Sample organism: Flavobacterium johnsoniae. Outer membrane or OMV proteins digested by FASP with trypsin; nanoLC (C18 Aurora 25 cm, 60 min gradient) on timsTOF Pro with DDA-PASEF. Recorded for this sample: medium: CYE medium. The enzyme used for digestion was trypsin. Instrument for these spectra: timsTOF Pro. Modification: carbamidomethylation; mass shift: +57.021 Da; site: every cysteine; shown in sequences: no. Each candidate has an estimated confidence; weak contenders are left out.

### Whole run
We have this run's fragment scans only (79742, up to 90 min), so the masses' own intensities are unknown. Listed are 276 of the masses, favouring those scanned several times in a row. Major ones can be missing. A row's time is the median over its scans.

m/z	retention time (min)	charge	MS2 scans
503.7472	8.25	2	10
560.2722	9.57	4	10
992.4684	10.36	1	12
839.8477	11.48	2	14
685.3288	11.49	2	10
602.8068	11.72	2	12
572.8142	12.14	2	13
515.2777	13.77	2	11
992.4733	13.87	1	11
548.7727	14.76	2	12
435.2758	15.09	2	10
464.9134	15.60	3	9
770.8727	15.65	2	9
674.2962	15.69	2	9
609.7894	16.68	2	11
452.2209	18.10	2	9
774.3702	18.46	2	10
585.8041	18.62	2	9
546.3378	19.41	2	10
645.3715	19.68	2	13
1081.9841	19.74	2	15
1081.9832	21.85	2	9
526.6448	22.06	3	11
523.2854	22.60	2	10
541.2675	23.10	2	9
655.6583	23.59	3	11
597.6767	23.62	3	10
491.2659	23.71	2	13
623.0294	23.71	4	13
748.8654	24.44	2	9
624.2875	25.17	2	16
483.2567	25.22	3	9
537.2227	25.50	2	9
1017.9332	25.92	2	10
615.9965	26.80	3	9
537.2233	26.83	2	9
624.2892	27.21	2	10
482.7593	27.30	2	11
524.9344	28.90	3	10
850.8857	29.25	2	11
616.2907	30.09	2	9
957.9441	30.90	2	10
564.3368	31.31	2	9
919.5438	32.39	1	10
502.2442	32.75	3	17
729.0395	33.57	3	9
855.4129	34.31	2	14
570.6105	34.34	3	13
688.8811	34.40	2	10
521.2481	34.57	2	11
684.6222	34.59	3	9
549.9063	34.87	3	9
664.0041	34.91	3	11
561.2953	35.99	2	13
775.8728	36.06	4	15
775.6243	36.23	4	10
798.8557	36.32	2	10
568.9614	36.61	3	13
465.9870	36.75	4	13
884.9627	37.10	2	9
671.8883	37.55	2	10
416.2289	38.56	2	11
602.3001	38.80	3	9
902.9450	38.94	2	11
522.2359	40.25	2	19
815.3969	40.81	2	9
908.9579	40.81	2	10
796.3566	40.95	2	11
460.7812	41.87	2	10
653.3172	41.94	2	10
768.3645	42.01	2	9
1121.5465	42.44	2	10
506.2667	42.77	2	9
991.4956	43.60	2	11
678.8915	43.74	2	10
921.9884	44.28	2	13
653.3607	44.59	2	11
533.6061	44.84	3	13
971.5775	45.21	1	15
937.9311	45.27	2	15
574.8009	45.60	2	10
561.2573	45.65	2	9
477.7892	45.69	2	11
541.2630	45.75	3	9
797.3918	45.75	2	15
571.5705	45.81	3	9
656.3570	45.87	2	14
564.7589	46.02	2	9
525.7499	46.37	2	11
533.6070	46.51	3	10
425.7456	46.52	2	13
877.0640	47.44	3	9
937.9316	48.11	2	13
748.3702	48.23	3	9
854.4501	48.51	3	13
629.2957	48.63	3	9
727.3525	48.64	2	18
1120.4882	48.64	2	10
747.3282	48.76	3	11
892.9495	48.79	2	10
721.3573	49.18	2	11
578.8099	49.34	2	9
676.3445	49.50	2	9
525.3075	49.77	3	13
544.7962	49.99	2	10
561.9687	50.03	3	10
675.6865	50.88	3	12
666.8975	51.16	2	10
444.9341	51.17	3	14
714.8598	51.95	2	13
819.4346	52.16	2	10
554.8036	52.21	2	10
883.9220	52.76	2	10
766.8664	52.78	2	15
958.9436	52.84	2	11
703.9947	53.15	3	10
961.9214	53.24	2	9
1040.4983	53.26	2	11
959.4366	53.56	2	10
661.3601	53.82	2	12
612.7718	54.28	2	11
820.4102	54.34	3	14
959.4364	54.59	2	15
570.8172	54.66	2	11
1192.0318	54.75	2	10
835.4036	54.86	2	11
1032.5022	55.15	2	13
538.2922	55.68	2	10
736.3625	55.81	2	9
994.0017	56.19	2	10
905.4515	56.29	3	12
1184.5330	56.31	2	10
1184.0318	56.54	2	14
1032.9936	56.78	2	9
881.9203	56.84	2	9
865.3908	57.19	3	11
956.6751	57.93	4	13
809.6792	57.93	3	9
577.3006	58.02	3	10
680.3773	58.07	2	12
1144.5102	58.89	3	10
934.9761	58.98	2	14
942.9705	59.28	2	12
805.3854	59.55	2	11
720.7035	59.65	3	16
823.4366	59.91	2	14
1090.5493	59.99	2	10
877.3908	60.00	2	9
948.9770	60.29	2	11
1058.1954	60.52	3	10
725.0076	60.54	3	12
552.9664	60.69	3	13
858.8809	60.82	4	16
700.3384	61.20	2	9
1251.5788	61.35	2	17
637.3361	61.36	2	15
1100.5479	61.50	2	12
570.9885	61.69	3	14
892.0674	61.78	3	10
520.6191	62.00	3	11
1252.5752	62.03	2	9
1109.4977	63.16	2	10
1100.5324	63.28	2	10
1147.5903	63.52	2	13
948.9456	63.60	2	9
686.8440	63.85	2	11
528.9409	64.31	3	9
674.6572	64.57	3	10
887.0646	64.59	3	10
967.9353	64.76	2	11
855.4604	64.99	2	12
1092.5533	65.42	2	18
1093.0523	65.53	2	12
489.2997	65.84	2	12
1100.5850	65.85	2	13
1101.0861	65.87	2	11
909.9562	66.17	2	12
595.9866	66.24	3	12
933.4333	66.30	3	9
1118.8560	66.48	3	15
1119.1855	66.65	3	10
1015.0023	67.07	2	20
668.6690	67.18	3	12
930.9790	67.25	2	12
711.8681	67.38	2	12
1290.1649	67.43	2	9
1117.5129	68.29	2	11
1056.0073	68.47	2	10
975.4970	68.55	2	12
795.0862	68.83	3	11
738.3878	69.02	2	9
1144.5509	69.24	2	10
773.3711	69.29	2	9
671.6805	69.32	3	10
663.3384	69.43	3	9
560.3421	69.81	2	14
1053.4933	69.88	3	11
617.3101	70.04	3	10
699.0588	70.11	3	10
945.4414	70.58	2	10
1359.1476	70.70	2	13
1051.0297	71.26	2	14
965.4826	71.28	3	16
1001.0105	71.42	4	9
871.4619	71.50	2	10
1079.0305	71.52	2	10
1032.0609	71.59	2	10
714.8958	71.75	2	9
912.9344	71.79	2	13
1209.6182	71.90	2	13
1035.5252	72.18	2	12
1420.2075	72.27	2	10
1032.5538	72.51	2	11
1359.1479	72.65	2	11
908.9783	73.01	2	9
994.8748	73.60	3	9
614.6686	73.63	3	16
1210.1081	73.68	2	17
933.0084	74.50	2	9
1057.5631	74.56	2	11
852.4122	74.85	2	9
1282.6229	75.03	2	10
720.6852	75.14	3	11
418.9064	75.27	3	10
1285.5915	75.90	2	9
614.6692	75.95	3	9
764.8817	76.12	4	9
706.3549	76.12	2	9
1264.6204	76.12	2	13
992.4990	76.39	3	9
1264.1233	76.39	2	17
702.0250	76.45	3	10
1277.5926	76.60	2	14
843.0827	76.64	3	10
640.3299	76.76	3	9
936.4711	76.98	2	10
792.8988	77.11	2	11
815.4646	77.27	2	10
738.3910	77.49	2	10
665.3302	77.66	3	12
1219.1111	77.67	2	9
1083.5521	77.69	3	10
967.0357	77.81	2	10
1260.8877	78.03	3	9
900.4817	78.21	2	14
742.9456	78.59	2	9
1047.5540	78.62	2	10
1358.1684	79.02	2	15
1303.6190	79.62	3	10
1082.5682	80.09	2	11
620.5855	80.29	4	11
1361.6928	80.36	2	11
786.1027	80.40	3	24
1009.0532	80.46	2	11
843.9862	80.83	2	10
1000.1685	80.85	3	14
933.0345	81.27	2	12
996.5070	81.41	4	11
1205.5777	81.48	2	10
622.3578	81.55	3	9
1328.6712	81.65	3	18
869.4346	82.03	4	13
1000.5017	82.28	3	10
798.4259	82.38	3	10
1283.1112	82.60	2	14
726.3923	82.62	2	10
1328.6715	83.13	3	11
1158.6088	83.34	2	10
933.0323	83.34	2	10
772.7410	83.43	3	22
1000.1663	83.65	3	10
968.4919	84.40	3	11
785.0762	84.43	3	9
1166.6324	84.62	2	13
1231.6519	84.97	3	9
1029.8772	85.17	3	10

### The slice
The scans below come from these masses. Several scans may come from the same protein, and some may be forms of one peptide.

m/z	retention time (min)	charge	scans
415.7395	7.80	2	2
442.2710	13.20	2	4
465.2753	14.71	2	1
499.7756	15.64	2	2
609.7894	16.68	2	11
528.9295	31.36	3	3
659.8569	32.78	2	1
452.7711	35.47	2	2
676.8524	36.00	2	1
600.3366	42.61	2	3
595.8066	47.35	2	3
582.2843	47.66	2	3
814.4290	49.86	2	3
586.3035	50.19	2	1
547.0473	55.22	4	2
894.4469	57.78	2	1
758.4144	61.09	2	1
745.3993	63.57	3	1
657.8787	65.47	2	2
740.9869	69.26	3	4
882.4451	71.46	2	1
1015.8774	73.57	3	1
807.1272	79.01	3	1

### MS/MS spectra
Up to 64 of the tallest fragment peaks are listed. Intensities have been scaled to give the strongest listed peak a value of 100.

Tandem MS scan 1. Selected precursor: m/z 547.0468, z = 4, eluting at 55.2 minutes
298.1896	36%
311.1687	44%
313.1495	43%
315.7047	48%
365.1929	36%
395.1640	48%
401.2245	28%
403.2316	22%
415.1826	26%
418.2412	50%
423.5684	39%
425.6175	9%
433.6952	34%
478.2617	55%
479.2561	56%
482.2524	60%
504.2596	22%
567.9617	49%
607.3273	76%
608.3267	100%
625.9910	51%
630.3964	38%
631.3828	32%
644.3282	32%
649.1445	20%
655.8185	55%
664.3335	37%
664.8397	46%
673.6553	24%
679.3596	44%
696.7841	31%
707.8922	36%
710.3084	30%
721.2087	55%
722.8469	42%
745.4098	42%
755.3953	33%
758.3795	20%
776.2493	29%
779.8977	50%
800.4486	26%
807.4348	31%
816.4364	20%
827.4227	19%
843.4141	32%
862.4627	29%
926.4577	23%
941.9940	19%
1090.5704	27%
Peak assignments: 418.2412: y3 +DRK | 630.3964: y5 +VL | 315.7047: y5(2+) | 745.4098: y6 +D | 607.3273: y10(2+) | 664.3335: b11(2+) | 941.9940: b16(2+) | 827.4227: b7-NH3 | 478.2617: b8-NH3(2+) | 655.8185: b11-NH3(2+) | 664.8397: b11(2+) 13C
Proposed peptide: LRMEINSKPEELDVLDRK - highly likely
From: Chaperone protein ClpB (clpB, A5FED1)

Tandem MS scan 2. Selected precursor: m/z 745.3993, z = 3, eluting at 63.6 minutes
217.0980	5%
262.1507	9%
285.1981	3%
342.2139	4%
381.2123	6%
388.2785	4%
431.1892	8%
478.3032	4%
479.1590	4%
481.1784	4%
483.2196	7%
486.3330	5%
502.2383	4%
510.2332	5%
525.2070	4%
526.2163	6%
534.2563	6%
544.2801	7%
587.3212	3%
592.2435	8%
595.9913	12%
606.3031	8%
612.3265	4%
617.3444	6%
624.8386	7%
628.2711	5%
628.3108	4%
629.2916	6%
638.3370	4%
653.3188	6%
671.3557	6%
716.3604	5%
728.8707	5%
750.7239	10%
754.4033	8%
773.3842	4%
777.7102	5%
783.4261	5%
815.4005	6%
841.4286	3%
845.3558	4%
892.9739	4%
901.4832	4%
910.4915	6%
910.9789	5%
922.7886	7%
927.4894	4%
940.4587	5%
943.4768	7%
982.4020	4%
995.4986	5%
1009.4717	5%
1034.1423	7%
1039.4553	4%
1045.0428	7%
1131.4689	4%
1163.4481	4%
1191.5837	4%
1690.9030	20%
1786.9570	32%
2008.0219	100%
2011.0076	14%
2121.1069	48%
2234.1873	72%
Peak assignments: 381.2123: y3 +YAK | 1690.9030: y14 | 910.4915: y15(2+) +E | 2008.0219: y17 +GM | 2121.1069: y18 +L | 544.2801: b5 | 671.3557: b12(2+) | 927.4894: b16(2+) | 606.3031: y5-NH3 | 901.4832: y15-H2O(2+) | 995.4986: y17-H2O(2+) | 2234.1873: prec
Proposed peptide: ILGMELANLKEERNEIYAK - highly likely
From: Chaperone protein ClpB (clpB, A5FED1)

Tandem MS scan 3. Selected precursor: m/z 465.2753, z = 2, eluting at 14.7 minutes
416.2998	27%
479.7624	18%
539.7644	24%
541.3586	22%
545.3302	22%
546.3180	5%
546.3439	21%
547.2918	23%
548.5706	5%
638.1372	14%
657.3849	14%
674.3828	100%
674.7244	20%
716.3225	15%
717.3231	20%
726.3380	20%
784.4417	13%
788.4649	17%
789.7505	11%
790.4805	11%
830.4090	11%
Peak assignments: 416.2998: y3 +LRK | 545.3302: y4 +E | 674.3828: y5 +E
Proposed peptide: AAIEELRK - highly likely
From: Chaperone protein ClpB (clpB, A5FED1)

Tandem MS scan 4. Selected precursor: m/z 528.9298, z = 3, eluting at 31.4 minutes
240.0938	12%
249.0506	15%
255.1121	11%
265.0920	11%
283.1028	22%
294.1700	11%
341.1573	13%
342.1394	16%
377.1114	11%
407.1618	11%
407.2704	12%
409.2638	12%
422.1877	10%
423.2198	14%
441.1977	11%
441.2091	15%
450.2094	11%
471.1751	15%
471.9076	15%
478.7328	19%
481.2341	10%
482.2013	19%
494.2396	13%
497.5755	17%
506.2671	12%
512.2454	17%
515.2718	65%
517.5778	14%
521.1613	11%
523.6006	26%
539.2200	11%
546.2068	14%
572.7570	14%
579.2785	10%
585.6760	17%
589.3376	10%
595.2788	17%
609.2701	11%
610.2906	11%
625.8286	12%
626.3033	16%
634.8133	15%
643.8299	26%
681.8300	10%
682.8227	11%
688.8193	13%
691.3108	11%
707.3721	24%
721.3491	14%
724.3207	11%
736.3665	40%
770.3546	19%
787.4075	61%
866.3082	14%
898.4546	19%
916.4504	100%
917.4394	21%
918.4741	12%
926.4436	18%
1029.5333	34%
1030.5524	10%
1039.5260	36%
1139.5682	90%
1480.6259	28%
Peak assignments: 407.2704: y3 +IFK | 787.4075: y6 +NEH | 916.4504: y7 +E | 1029.5333: y8 +I | 515.2718: y8(2+) | 471.9076: y11(3+) +QQQ | 506.2671: y8-H2O(2+) | 634.8133: y10-NH3(2+) | 283.1028: b3-NH3 | 539.2200: b5-NH3
Proposed peptide: NGQQQIENEHIFK - highly likely
From: Chaperone protein ClpB (clpB, A5FED1)

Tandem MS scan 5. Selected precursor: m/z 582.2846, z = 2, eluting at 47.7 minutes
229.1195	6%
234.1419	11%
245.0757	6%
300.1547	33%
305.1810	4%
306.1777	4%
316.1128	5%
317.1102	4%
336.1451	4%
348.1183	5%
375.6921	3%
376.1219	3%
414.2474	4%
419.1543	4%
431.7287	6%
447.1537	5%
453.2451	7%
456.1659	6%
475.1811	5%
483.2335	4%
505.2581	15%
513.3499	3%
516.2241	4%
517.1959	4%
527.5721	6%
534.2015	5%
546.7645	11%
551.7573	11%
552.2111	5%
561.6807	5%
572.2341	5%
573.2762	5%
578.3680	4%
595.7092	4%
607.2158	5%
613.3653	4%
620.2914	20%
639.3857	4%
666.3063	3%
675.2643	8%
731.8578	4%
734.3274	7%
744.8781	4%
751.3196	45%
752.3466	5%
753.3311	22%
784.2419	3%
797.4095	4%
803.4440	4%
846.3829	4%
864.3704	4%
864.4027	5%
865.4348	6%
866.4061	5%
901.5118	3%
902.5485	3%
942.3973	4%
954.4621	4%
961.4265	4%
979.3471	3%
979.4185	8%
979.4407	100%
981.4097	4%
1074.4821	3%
Peak assignments: 234.1419: y2 +SK | 305.1810: y3 +A | 505.2581: y5 +EA | 620.2914: y6 +D | 751.3196: y7 +M | 864.4027: y8 +L | 979.4407: y9 +D | 546.7645: y10(2+) +I | 300.1547: b3 +AID | 961.4265: y9-H2O | 573.2762: prec-H2O(2+) | 229.1195: internal ID | 245.0757: internal DE | 316.1128: internal DEA | 447.1537: internal MDEA | 475.1811: internal DLMD
Proposed peptide: AIDLMDEAASK - almost certain
From: Chaperone protein ClpB (clpB, A5FED1)

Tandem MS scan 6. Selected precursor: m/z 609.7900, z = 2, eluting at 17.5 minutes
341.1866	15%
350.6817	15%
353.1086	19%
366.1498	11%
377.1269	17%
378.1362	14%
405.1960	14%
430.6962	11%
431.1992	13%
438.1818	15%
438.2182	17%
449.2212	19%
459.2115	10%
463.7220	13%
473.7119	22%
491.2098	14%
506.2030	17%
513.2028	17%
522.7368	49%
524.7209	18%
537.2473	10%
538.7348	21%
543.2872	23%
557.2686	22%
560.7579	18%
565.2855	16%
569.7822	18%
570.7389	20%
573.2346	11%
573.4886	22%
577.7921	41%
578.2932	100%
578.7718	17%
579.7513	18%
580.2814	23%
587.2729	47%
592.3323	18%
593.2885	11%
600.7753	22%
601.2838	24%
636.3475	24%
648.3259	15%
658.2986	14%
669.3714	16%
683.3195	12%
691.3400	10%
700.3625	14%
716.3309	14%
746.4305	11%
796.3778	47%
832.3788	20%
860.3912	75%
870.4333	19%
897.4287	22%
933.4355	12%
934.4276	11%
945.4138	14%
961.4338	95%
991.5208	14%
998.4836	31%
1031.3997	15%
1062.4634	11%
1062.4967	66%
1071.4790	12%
Peak assignments: 459.2115: y3 +HM[Oxidation]R | 700.3625: y5 +QL | 350.6817: y5(2+) | 860.3912: y6 +C | 430.6962: y6(2+) | 961.4338: y7 +T | 1062.4967: y8 +T | 897.4287: b8 | 449.2212: b8(2+) | 522.7368: b9(2+) +M[Oxidation] | 683.3195: y5-NH3 | 998.4836: y8-CH4SO | 341.1866: b4-H2O | 577.7921: prec-CH4SO(2+) | 600.7753: prec-H2O(2+) | 601.2838: prec-NH3(2+)
Proposed peptide: GVTTCQLHM[Oxidation]R - almost certain
From: Succinate dehydrogenase / fumarate reductase iron-sulfur subunit (SAMN05444388_109144, A0A1M6NXJ4)

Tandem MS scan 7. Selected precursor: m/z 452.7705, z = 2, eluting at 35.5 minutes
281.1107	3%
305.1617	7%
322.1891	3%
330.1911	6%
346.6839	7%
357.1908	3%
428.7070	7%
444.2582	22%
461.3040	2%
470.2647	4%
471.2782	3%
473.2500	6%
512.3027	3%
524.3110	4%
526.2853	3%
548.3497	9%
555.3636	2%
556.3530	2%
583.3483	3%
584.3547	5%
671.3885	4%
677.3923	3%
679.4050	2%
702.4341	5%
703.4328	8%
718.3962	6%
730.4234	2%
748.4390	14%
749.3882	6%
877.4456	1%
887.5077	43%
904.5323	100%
Peak assignments: 322.1891: y2 +FR | 548.3497: y4 +LL | 677.3923: y5 +E | 748.4390: y6 +A | 357.1908: b3 +RAE | 470.2647: b4 +L | 583.3483: b5 +L | 730.4234: b6 +F | 305.1617: y2-NH3 | 330.1911: y5-H2O(2+) | 444.2582: prec-NH3(2+) | 904.5323: prec
Proposed peptide: RAELLFR - almost certain
From: O-methyltransferase-like protein (Fjoh_4998, A5F9X0)

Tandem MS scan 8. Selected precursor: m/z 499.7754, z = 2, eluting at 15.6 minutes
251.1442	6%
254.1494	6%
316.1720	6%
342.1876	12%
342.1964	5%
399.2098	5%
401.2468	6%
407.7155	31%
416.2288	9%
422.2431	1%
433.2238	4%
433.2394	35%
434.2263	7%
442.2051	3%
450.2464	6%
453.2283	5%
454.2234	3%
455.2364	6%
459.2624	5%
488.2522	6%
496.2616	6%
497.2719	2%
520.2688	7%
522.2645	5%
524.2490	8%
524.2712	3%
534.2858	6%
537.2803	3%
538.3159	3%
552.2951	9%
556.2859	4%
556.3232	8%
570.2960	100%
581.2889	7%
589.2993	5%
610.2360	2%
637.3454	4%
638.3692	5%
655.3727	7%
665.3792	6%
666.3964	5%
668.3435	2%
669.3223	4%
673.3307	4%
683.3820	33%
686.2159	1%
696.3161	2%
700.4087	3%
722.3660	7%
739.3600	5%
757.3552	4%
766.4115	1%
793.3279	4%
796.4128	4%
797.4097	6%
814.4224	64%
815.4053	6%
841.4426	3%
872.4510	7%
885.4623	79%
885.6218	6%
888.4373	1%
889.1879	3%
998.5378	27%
Peak assignments: 433.2394: y4 | 570.2960: y5 +H | 683.3820: y6 +I | 342.1964: y6(2+) | 814.4224: y7 +M | 407.7155: y7(2+) | 885.4623: y8 +A | 316.1720: b3 +IAM | 637.3454: b6 +IHA | 552.2951: y5-H2O | 665.3792: y6-H2O | 796.4128: y7-H2O | 797.4097: y7-NH3 | 399.2098: y7-NH3(2+) | 434.2263: y8-H2O(2+) | 998.5378: prec | 450.2464: internal IHAQ | 453.2283: internal AMIH
Proposed peptide: IAMIHAQSK - almost certain
From: Candidate beta-glycosidase Glycoside hydrolase family 3 (Fjoh_3389, A5FEH0)

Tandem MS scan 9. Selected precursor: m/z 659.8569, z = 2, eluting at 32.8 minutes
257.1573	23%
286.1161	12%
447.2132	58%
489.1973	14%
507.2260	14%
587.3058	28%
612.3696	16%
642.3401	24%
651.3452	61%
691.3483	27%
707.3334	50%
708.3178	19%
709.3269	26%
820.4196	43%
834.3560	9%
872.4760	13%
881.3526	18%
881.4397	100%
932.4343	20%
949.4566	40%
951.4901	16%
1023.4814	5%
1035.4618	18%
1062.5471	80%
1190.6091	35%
Peak assignments: 447.2132: y4 | 707.3334: y6 +PY | 820.4196: y7 +L | 949.4566: y8 +E | 1062.5471: y9 +L | 1190.6091: y10 +Q | 257.1573: b2 +KQ | 612.3696: b5 +LEL | 872.4760: b7 +PY | 932.4343: y8-NH3 | 651.3452: prec-NH3(2+)
Proposed peptide: KQLELPYGQDK - almost certain
From: Candidate beta-glycosidase Glycoside hydrolase family 3 (Fjoh_3389, A5FEH0)

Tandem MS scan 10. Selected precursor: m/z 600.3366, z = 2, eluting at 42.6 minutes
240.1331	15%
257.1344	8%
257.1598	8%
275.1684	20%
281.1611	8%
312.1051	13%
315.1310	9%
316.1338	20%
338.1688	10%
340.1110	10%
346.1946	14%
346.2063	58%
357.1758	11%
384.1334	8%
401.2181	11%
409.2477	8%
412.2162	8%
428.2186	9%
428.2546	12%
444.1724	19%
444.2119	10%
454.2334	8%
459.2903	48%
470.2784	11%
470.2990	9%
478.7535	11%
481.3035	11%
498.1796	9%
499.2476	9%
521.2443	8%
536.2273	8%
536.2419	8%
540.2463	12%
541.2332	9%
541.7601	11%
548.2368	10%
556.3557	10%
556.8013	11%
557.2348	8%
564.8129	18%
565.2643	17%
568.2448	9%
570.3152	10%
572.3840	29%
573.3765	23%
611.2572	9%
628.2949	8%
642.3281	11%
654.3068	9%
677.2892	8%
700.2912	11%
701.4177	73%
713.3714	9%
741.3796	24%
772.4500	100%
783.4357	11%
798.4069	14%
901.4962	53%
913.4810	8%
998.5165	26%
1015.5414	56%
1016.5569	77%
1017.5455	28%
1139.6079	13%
Peak assignments: 275.1684: y2 +QK | 346.2063: y3 +A | 459.2903: y4 +I | 572.3840: y5 +I | 701.4177: y6 +E | 772.4500: y7 +A | 901.4962: y8 +E | 1015.5414: y9 +N | 564.8129: y10(2+) +L | 428.2186: b4 | 499.2476: b5 +A | 628.2949: b6 +E | 741.3796: b7 +I | 257.1598: y2-H2O | 998.5165: y9-NH3 | 281.1611: b3-H2O | 611.2572: b6-NH3 | 315.1310: internal NEA | 357.1758: internal LNE | 444.1724: internal NEAE
Proposed peptide: ALNEAEIIAQK - almost certain
From: Chaperone protein ClpB (clpB, A5FED1)

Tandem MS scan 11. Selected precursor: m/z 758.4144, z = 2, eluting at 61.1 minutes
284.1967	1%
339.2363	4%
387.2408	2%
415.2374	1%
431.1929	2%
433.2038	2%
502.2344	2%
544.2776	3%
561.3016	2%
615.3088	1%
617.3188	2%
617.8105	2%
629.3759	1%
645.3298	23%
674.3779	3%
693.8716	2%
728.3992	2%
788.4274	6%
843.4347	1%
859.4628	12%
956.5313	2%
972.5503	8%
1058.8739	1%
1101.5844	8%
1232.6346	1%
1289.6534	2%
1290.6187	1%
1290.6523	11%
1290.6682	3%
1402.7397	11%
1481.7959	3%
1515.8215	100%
Against scan 2, the neutral mass is about 718.36 Da lighter. Shared peaks include that scan's b5. Moved by the same mass: scan 2's y14 to 972.5503 (y8 here), y17 to 1289.6534 (y11 here), y18 to 1402.7397 (y12 here).
Peak assignments: 433.2038: y3 +EER | 561.3016: y4 +K | 674.3779: y5 +L | 788.4274: y6 +N | 859.4628: y7 +A | 972.5503: y8 +L | 1101.5844: y9 +E | 1232.6346: y10 +M | 1289.6534: y11 +G | 645.3298: y11(2+) | 1402.7397: y12 +L | 284.1967: b3 +ILG | 415.2374: b4 +M | 544.2776: b5 +E | 728.3992: b7 +LA | 387.2408: a4 | 1515.8215: prec | 431.1929: internal LGME
Proposed peptide: ILGMELANLKEER - almost certain
From: Chaperone protein ClpB (clpB, A5FED1)

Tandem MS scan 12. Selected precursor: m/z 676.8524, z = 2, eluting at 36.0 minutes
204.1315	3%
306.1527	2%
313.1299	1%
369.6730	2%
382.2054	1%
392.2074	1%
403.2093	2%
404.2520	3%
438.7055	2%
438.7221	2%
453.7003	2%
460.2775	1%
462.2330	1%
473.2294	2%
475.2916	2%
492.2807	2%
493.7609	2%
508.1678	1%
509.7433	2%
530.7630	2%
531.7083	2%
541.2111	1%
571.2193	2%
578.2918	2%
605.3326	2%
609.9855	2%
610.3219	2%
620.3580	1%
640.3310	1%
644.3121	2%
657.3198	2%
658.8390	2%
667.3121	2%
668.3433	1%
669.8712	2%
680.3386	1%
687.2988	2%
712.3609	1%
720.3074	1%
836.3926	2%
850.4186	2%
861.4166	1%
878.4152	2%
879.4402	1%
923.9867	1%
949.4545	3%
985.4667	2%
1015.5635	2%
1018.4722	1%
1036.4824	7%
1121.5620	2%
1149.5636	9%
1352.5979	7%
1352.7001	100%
Peak assignments: 204.1315: y2 +KG | 404.2520: y4 +SL | 475.2916: y5 +A | 878.4152: b7 | 949.4545: b8 +A | 1036.4824: b9 +S | 1149.5636: b10 +L | 1018.4722: b9-H2O | 509.7433: b9-H2O(2+) | 850.4186: a7 | 668.3433: prec-NH3(2+) | 1352.7001: prec
Proposed peptide: MNREYLAASLKG - highly likely
From: Succinate dehydrogenase / fumarate reductase iron-sulfur subunit (SAMN05444388_109144, A0A1M6NXJ4)

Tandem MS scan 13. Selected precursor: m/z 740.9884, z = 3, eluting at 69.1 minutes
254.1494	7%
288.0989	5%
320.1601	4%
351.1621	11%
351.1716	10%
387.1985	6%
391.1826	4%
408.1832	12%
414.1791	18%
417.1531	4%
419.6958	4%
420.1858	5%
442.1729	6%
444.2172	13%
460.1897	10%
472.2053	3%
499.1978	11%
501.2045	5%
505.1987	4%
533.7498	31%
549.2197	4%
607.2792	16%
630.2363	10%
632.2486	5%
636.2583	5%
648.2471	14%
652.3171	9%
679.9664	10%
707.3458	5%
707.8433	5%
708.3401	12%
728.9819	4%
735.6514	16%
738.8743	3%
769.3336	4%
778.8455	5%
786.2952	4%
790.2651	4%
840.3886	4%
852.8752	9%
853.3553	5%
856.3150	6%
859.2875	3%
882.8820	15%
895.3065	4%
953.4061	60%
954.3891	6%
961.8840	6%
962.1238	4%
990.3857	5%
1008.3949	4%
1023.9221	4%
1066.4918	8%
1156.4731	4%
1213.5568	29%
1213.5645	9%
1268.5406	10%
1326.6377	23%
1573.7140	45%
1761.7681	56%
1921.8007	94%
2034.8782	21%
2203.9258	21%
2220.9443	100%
Peak assignments: 387.1985: y3 +PDR | 444.2172: y4 +G | 652.3171: y6 +AH | 391.1826: y7(2+) +E | 419.6958: y8(2+) +G | 953.4061: y9 +N[Deamidated] | 1066.4918: y10 +I | 533.7498: y10(2+) | 1213.5568: y11 +F | 607.2792: y11(2+) | 1326.6377: y12 +L | 707.3458: y13(2+) +S | 1573.7140: y14 +C | 852.8752: y15(2+) +M | 1761.7681: y16 +G | 1921.8007: y17 +C | 2034.8782: y18 +I | 460.1897: b4 | 648.2471: b6 +GM | 895.3065: b8 +CS | 1008.3949: b9 +L | 1268.5406: b11 +FI | 1023.9221: b19(2+) | 778.8455: y14-NH3(2+) | 442.1729: b4-H2O | 499.1978: b5-H2O | 630.2363: b6-H2O | 790.2651: b7-H2O | 990.3857: b9-H2O | 2220.9443: prec | 707.8433: y13(2+) 13C
Proposed peptide: EGICGMCSLFIN[Deamidated]GEAHGPDR - highly likely
From: Succinate dehydrogenase / fumarate reductase iron-sulfur subunit (SAMN05444388_109144, A0A1M6NXJ4)

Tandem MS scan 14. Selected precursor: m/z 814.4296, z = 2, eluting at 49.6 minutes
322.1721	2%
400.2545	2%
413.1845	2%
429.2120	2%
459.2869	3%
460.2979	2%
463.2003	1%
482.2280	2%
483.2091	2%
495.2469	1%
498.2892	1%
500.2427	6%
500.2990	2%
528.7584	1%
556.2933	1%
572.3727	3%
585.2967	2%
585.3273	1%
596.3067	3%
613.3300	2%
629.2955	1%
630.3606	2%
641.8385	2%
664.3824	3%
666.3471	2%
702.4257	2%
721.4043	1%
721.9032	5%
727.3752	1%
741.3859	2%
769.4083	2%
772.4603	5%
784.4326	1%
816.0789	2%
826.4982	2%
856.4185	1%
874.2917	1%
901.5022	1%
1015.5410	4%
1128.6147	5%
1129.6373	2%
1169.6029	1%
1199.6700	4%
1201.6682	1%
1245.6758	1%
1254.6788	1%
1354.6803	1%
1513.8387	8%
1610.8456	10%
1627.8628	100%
Relative to scan 10, this peptide measures about 428.19 Da heavier. The peaks in common include scan 10's y4, y5, y7, y8 and y9. Moved by the same mass: scan 10's b4 to 856.4185 (b8 here).
Peak assignments: 459.2869: y4 | 572.3727: y5 +I | 772.4603: y7 +AE | 901.5022: y8 +E | 1015.5410: y9 +N | 1128.6147: y10 +L | 1199.6700: y11 +A | 664.3824: y12(2+) +K | 721.4043: y13(2+) +N | 429.2120: b4 | 500.2427: b5 +A | 613.3300: b6 +L | 727.3752: b7 +N | 856.4185: b8 +E | 528.7584: b10(2+) +AE | 1169.6029: b11 +I | 585.2967: b11(2+) | 641.8385: b12(2+) +I | 741.3859: b14(2+) +AQ | 556.2933: y10-NH3(2+) | 482.2280: b5-H2O | 596.3067: b6-NH3 | 1627.8628: prec
Proposed peptide: DANKALNEAEIIAQK - highly likely
From: Chaperone protein ClpB (clpB, A5FED1)

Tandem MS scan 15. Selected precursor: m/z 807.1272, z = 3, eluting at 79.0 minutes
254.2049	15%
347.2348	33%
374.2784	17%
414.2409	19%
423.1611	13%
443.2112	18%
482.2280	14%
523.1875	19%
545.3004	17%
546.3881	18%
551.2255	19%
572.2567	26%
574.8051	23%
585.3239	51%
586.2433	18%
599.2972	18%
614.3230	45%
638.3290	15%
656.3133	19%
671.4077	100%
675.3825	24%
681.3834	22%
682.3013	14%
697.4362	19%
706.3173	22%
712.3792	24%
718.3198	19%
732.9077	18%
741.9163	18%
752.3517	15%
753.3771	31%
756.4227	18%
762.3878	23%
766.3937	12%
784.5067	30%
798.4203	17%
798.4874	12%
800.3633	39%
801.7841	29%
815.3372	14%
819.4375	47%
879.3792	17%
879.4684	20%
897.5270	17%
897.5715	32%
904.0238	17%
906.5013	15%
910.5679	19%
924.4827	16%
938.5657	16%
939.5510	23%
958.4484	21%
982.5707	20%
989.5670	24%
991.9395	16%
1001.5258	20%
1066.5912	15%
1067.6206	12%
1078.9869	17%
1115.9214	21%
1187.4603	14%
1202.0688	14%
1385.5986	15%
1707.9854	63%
Peak assignments: 347.2348: y3 +LSK | 671.4077: y6 +PIN | 784.5067: y7 +L | 897.5715: y8 +I | 1707.9854: y15 | 904.0238: y16(2+) +V | 443.2112: b4 | 712.3792: b7 +GIV | 938.5657: b9 +LL | 732.9077: y13-NH3(2+) | 482.2280: b5-H2O
Proposed peptide: IAEEGIVLLQNNNNILPINLSK - highly likely
From: Candidate beta-glycosidase Glycoside hydrolase family 3 (Fjoh_3389, A5FEH0)

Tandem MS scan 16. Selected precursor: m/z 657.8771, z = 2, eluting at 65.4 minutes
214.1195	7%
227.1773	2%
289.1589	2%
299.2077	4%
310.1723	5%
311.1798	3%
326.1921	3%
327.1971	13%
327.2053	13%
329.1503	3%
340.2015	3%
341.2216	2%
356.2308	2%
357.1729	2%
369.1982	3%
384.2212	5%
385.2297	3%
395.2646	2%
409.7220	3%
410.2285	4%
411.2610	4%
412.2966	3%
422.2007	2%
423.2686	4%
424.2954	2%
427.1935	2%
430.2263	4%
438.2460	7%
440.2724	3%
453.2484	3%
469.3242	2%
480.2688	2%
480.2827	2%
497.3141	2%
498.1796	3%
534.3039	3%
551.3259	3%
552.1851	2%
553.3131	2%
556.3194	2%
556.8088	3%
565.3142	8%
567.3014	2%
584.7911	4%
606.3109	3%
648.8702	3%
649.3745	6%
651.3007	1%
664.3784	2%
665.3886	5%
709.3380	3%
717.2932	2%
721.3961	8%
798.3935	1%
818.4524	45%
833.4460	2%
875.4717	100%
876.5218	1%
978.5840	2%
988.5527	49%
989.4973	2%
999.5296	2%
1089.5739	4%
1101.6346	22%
Peak assignments: 565.3142: y4 | 664.3784: y5 +V | 721.3961: y6 +G | 818.4524: y7 +P | 409.7220: y7(2+) | 875.4717: y8 +G | 438.2460: y8(2+) | 988.5527: y9 +L | 1101.6346: y10 +L | 551.3259: y10(2+) | 214.1195: b2 +NV | 327.2053: b3 +L | 497.3141: b5 +LG | 310.1723: b3-NH3 | 423.2686: b4-NH3 | 480.2827: b5-NH3 | 299.2077: a3 | 648.8702: prec-H2O(2+) | 649.3745: prec-NH3(2+) | 227.1773: internal LL
Proposed peptide: NVLLGPGVNIYR - almost certain
From: Candidate beta-glycosidase Glycoside hydrolase family 3 (Fjoh_3389, A5FEH0)

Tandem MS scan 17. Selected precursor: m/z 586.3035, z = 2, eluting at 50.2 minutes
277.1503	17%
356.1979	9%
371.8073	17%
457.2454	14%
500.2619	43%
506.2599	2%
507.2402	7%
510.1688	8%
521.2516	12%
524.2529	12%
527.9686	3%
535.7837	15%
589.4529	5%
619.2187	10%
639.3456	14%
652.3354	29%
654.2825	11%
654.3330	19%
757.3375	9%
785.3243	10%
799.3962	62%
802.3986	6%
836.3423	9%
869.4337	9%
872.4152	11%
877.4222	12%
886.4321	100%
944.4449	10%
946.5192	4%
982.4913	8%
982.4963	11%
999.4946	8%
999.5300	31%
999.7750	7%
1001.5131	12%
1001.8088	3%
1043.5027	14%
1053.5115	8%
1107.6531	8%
Peak assignments: 652.3354: y5 | 799.3962: y6 +F | 886.4321: y7 +S | 999.5300: y8 +L | 500.2619: y8(2+) | 535.7837: y9(2+) +A | 982.4913: y8-NH3 | 1053.5115: y9-NH3
Proposed peptide: TALSFFDDKK - almost certain
From: Candidate beta-glycosidase Glycoside hydrolase family 3 (Fjoh_3389, A5FEH0)

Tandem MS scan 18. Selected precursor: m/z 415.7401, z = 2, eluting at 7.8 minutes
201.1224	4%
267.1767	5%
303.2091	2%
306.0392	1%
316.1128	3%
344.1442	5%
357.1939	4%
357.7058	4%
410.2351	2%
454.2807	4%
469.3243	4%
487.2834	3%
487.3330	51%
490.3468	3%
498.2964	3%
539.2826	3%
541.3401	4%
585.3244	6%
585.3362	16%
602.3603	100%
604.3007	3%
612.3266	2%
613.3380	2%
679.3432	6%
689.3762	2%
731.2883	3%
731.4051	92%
Peak assignments: 303.2091: y2 +KR | 487.3330: y4 +AL | 602.3603: y5 +D | 731.4051: y6 +E | 344.1442: b3 +VED | 469.3243: y4-H2O | 585.3362: y5-NH3 | 201.1224: a2 | 316.1128: internal EDA
Proposed peptide: VEDALKR - almost certain
From: Candidate beta-glycosidase Glycoside hydrolase family 3 (Fjoh_3389, A5FEH0)

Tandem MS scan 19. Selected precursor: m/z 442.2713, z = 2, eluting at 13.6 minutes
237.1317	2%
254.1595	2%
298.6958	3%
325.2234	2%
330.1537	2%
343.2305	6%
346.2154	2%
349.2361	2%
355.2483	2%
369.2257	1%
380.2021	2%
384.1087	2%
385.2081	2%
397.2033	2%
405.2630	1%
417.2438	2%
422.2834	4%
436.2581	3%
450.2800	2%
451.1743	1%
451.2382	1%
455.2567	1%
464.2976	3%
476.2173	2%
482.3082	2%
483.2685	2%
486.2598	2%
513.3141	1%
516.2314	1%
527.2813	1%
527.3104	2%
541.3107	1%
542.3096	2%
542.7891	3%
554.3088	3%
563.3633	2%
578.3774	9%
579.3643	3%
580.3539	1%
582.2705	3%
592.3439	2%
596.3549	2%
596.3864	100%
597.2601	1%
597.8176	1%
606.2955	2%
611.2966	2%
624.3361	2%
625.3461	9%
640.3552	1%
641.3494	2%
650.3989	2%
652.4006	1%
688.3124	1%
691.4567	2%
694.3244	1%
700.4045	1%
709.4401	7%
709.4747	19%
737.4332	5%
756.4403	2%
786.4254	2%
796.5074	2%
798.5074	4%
Peak assignments: 343.2305: y3 +PVK | 596.3864: y5 +PR | 298.6958: y5(2+) | 709.4747: y6 +L | 796.5074: y7 +S | 385.2081: b4 | 541.3107: b5 +R | 737.4332: b7 +PV | 369.2257: b7(2+) | 325.2234: y3-H2O | 482.3082: y4-NH3 | 579.3643: y5-NH3 | 513.3141: a5 | 709.4401: a7 | 254.1595: internal PR | 450.2800: internal PRPV | 464.2976: internal LPRP
Proposed peptide: SSLPRPVK - almost certain
From: Candidate beta-glycosidase Glycoside hydrolase family 3 (Fjoh_3389, A5FEH0)

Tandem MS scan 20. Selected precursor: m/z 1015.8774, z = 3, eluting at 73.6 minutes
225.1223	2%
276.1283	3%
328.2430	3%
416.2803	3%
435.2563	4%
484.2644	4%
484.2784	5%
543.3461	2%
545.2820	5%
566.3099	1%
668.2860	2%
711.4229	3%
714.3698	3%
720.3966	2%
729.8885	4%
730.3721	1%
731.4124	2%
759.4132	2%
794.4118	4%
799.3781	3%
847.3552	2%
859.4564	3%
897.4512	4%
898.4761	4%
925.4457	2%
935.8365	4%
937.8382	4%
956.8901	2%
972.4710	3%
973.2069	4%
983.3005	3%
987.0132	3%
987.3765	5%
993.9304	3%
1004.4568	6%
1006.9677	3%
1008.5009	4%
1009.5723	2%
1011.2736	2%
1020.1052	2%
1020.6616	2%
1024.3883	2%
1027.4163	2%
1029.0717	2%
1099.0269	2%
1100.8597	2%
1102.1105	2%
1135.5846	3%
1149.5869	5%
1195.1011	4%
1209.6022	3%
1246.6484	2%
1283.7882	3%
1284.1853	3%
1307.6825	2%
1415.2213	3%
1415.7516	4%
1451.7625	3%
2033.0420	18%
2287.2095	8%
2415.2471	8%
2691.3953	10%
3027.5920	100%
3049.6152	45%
Peak assignments: 416.2803: y4 | 2287.2095: y21 | 2415.2471: y22 +Q | 2691.3953: y24 +EF | 484.2784: b4 | 759.4132: b6 +FQ | 729.8885: b13(2+) | 794.4118: b14(2+) +E | 711.4229: y7-H2O | 1135.5846: y21-NH3(2+) | 225.1223: b2-NH3
Proposed peptide: QLLEFQSGNSLIKEEVTREDIAEVVAK - highly likely
From: Chaperone protein ClpB (clpB, A5FED1)

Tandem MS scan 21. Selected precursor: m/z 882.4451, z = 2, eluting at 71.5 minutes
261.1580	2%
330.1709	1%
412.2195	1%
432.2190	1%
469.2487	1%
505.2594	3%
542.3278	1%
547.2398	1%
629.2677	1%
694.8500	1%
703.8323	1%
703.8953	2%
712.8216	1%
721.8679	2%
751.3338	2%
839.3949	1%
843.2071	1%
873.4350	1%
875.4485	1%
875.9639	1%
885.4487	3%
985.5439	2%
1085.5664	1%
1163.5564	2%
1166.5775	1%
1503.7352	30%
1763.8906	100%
Peak assignments: 505.2594: y5 | 751.3338: y7 +MD | 1163.5564: y11 | 703.8323: y13(2+) +DK | 1503.7352: y14 +P | 261.1580: b2 +FL | 694.8500: b12(2+) | 873.4350: prec-H2O(2+) | 1763.8906: prec | 412.2195: internal PDKA
Proposed peptide: FLPDKAIDLMDEAASK - highly likely
From: Chaperone protein ClpB (clpB, A5FED1)

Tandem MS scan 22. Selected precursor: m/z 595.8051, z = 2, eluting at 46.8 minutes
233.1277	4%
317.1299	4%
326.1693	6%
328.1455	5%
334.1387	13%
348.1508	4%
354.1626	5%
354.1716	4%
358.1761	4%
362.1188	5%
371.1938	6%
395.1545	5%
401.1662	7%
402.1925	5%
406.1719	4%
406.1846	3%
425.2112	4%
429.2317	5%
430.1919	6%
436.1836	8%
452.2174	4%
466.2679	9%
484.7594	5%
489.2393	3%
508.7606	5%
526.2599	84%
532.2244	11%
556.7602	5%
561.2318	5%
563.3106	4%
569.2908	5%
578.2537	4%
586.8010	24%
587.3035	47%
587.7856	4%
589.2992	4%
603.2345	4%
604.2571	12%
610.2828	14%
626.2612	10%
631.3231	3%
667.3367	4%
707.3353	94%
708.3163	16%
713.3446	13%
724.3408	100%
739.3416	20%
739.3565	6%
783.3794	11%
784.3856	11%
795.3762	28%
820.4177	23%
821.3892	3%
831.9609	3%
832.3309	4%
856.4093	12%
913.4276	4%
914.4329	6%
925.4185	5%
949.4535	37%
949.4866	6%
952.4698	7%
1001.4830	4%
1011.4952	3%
Against scan 9, this peptide measures about 128.10 Da lighter. The peaks in common include scan 9's y6, y7 and y8.
Peak assignments: 610.2828: y5 | 707.3353: y6 +P | 354.1716: y6(2+) | 820.4177: y7 +L | 949.4535: y8 +E | 371.1938: b3 +QLE | 430.1919: y4-NH3 | 354.1626: b3-NH3 | 466.2679: b4-H2O | 784.3856: b7-NH3 | 586.8010: prec-H2O(2+) | 561.2318: internal PYGQD
Proposed peptide: QLELPYGQDK - highly likely
From: Candidate beta-glycosidase Glycoside hydrolase family 3 (Fjoh_3389, A5FEH0)

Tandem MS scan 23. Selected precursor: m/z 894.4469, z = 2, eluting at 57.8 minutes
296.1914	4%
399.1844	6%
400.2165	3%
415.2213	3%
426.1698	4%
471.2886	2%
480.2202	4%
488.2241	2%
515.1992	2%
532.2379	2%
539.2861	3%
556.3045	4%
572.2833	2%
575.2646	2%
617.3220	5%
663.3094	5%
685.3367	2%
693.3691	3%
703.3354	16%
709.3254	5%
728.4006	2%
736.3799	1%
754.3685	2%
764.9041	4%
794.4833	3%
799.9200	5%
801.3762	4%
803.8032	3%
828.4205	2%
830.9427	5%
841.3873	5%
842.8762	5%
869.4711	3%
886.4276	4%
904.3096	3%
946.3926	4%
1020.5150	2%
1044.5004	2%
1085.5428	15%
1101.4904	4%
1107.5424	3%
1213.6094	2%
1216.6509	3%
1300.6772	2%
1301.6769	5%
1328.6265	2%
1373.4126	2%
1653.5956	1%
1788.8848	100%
Peak assignments: 617.3220: y5 | 1085.5428: y9 | 1300.6772: y11 +SK | 488.2241: b4 | 703.3354: b6 +SK | 685.3367: b6-H2O
Proposed peptide: MEINSKPEELDVLDR - about even
From: Chaperone protein ClpB (clpB, A5FED1), if the peptide is right

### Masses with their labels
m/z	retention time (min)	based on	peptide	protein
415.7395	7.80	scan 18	VEDALKR	Candidate beta-glycosidase Glycoside hydrolase family 3 (A5FEH0)
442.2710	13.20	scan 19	SSLPRPVK	Candidate beta-glycosidase Glycoside hydrolase family 3 (A5FEH0)
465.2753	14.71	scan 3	AAIEELRK	clpB
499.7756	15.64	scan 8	IAMIHAQSK	Candidate beta-glycosidase Glycoside hydrolase family 3 (A5FEH0)
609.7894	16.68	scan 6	GVTTCQLHM[Oxidation]R	Succinate dehydrogenase / fumarate reductase iron-sulfur subunit (A0A1M6NXJ4)
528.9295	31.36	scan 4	NGQQQIENEHIFK	clpB
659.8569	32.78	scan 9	KQLELPYGQDK	Candidate beta-glycosidase Glycoside hydrolase family 3 (A5FEH0)
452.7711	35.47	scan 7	RAELLFR	O-methyltransferase-like protein (A5F9X0)
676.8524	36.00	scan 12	MNREYLAASLKG	Succinate dehydrogenase / fumarate reductase iron-sulfur subunit (A0A1M6NXJ4)
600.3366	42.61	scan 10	ALNEAEIIAQK	clpB
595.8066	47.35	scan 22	QLELPYGQDK	Candidate beta-glycosidase Glycoside hydrolase family 3 (A5FEH0)
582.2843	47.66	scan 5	AIDLMDEAASK	clpB
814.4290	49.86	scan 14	DANKALNEAEIIAQK	clpB
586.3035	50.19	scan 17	TALSFFDDKK	Candidate beta-glycosidase Glycoside hydrolase family 3 (A5FEH0)
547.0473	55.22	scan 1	LRMEINSKPEELDVLDRK	clpB
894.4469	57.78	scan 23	MEINSKPEELDVLDR (uncertain)	clpB, if the peptide is right
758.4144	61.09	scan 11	ILGMELANLKEER	clpB
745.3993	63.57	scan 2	ILGMELANLKEERNEIYAK	clpB
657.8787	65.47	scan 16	NVLLGPGVNIYR	Candidate beta-glycosidase Glycoside hydrolase family 3 (A5FEH0)
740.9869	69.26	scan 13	EGICGMCSLFIN[Deamidated]GEAHGPDR	Succinate dehydrogenase / fumarate reductase iron-sulfur subunit (A0A1M6NXJ4)
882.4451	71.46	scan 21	FLPDKAIDLMDEAASK	clpB
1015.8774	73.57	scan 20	QLLEFQSGNSLIKEEVTREDIAEVVAK	clpB
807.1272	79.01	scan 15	IAEEGIVLLQNNNNILPINLSK	Candidate beta-glycosidase Glycoside hydrolase family 3 (A5FEH0)

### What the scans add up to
- Scans 1, 2, 3, 4, 5, 10, 11, 14, 20 and 21: 10 peptides of Chaperone protein ClpB (clpB, A5FED1). These scans cover residues 24-36, 84-98, 136-143, 383-416, 438-456 and 514-540 of its 867 residues. Scan 23 may belong here too.
- Scans 6, 12 and 13: 3 peptides of Succinate dehydrogenase / fumarate reductase iron-sulfur subunit (SAMN05444388_109144, A0A1M6NXJ4). These scans cover residues 60-89 and 237-248 of its 248 residues.
- Scans 8, 9, 15, 16, 17, 18, 19 and 22: 8 peptides of Candidate beta-glycosidase Glycoside hydrolase family 3 (Fjoh_3389, A5FEH0). These scans cover residues 39-45, 52-60, 137-148, 360-381, 493-503, 667-674 and 699-708 of its 738 residues.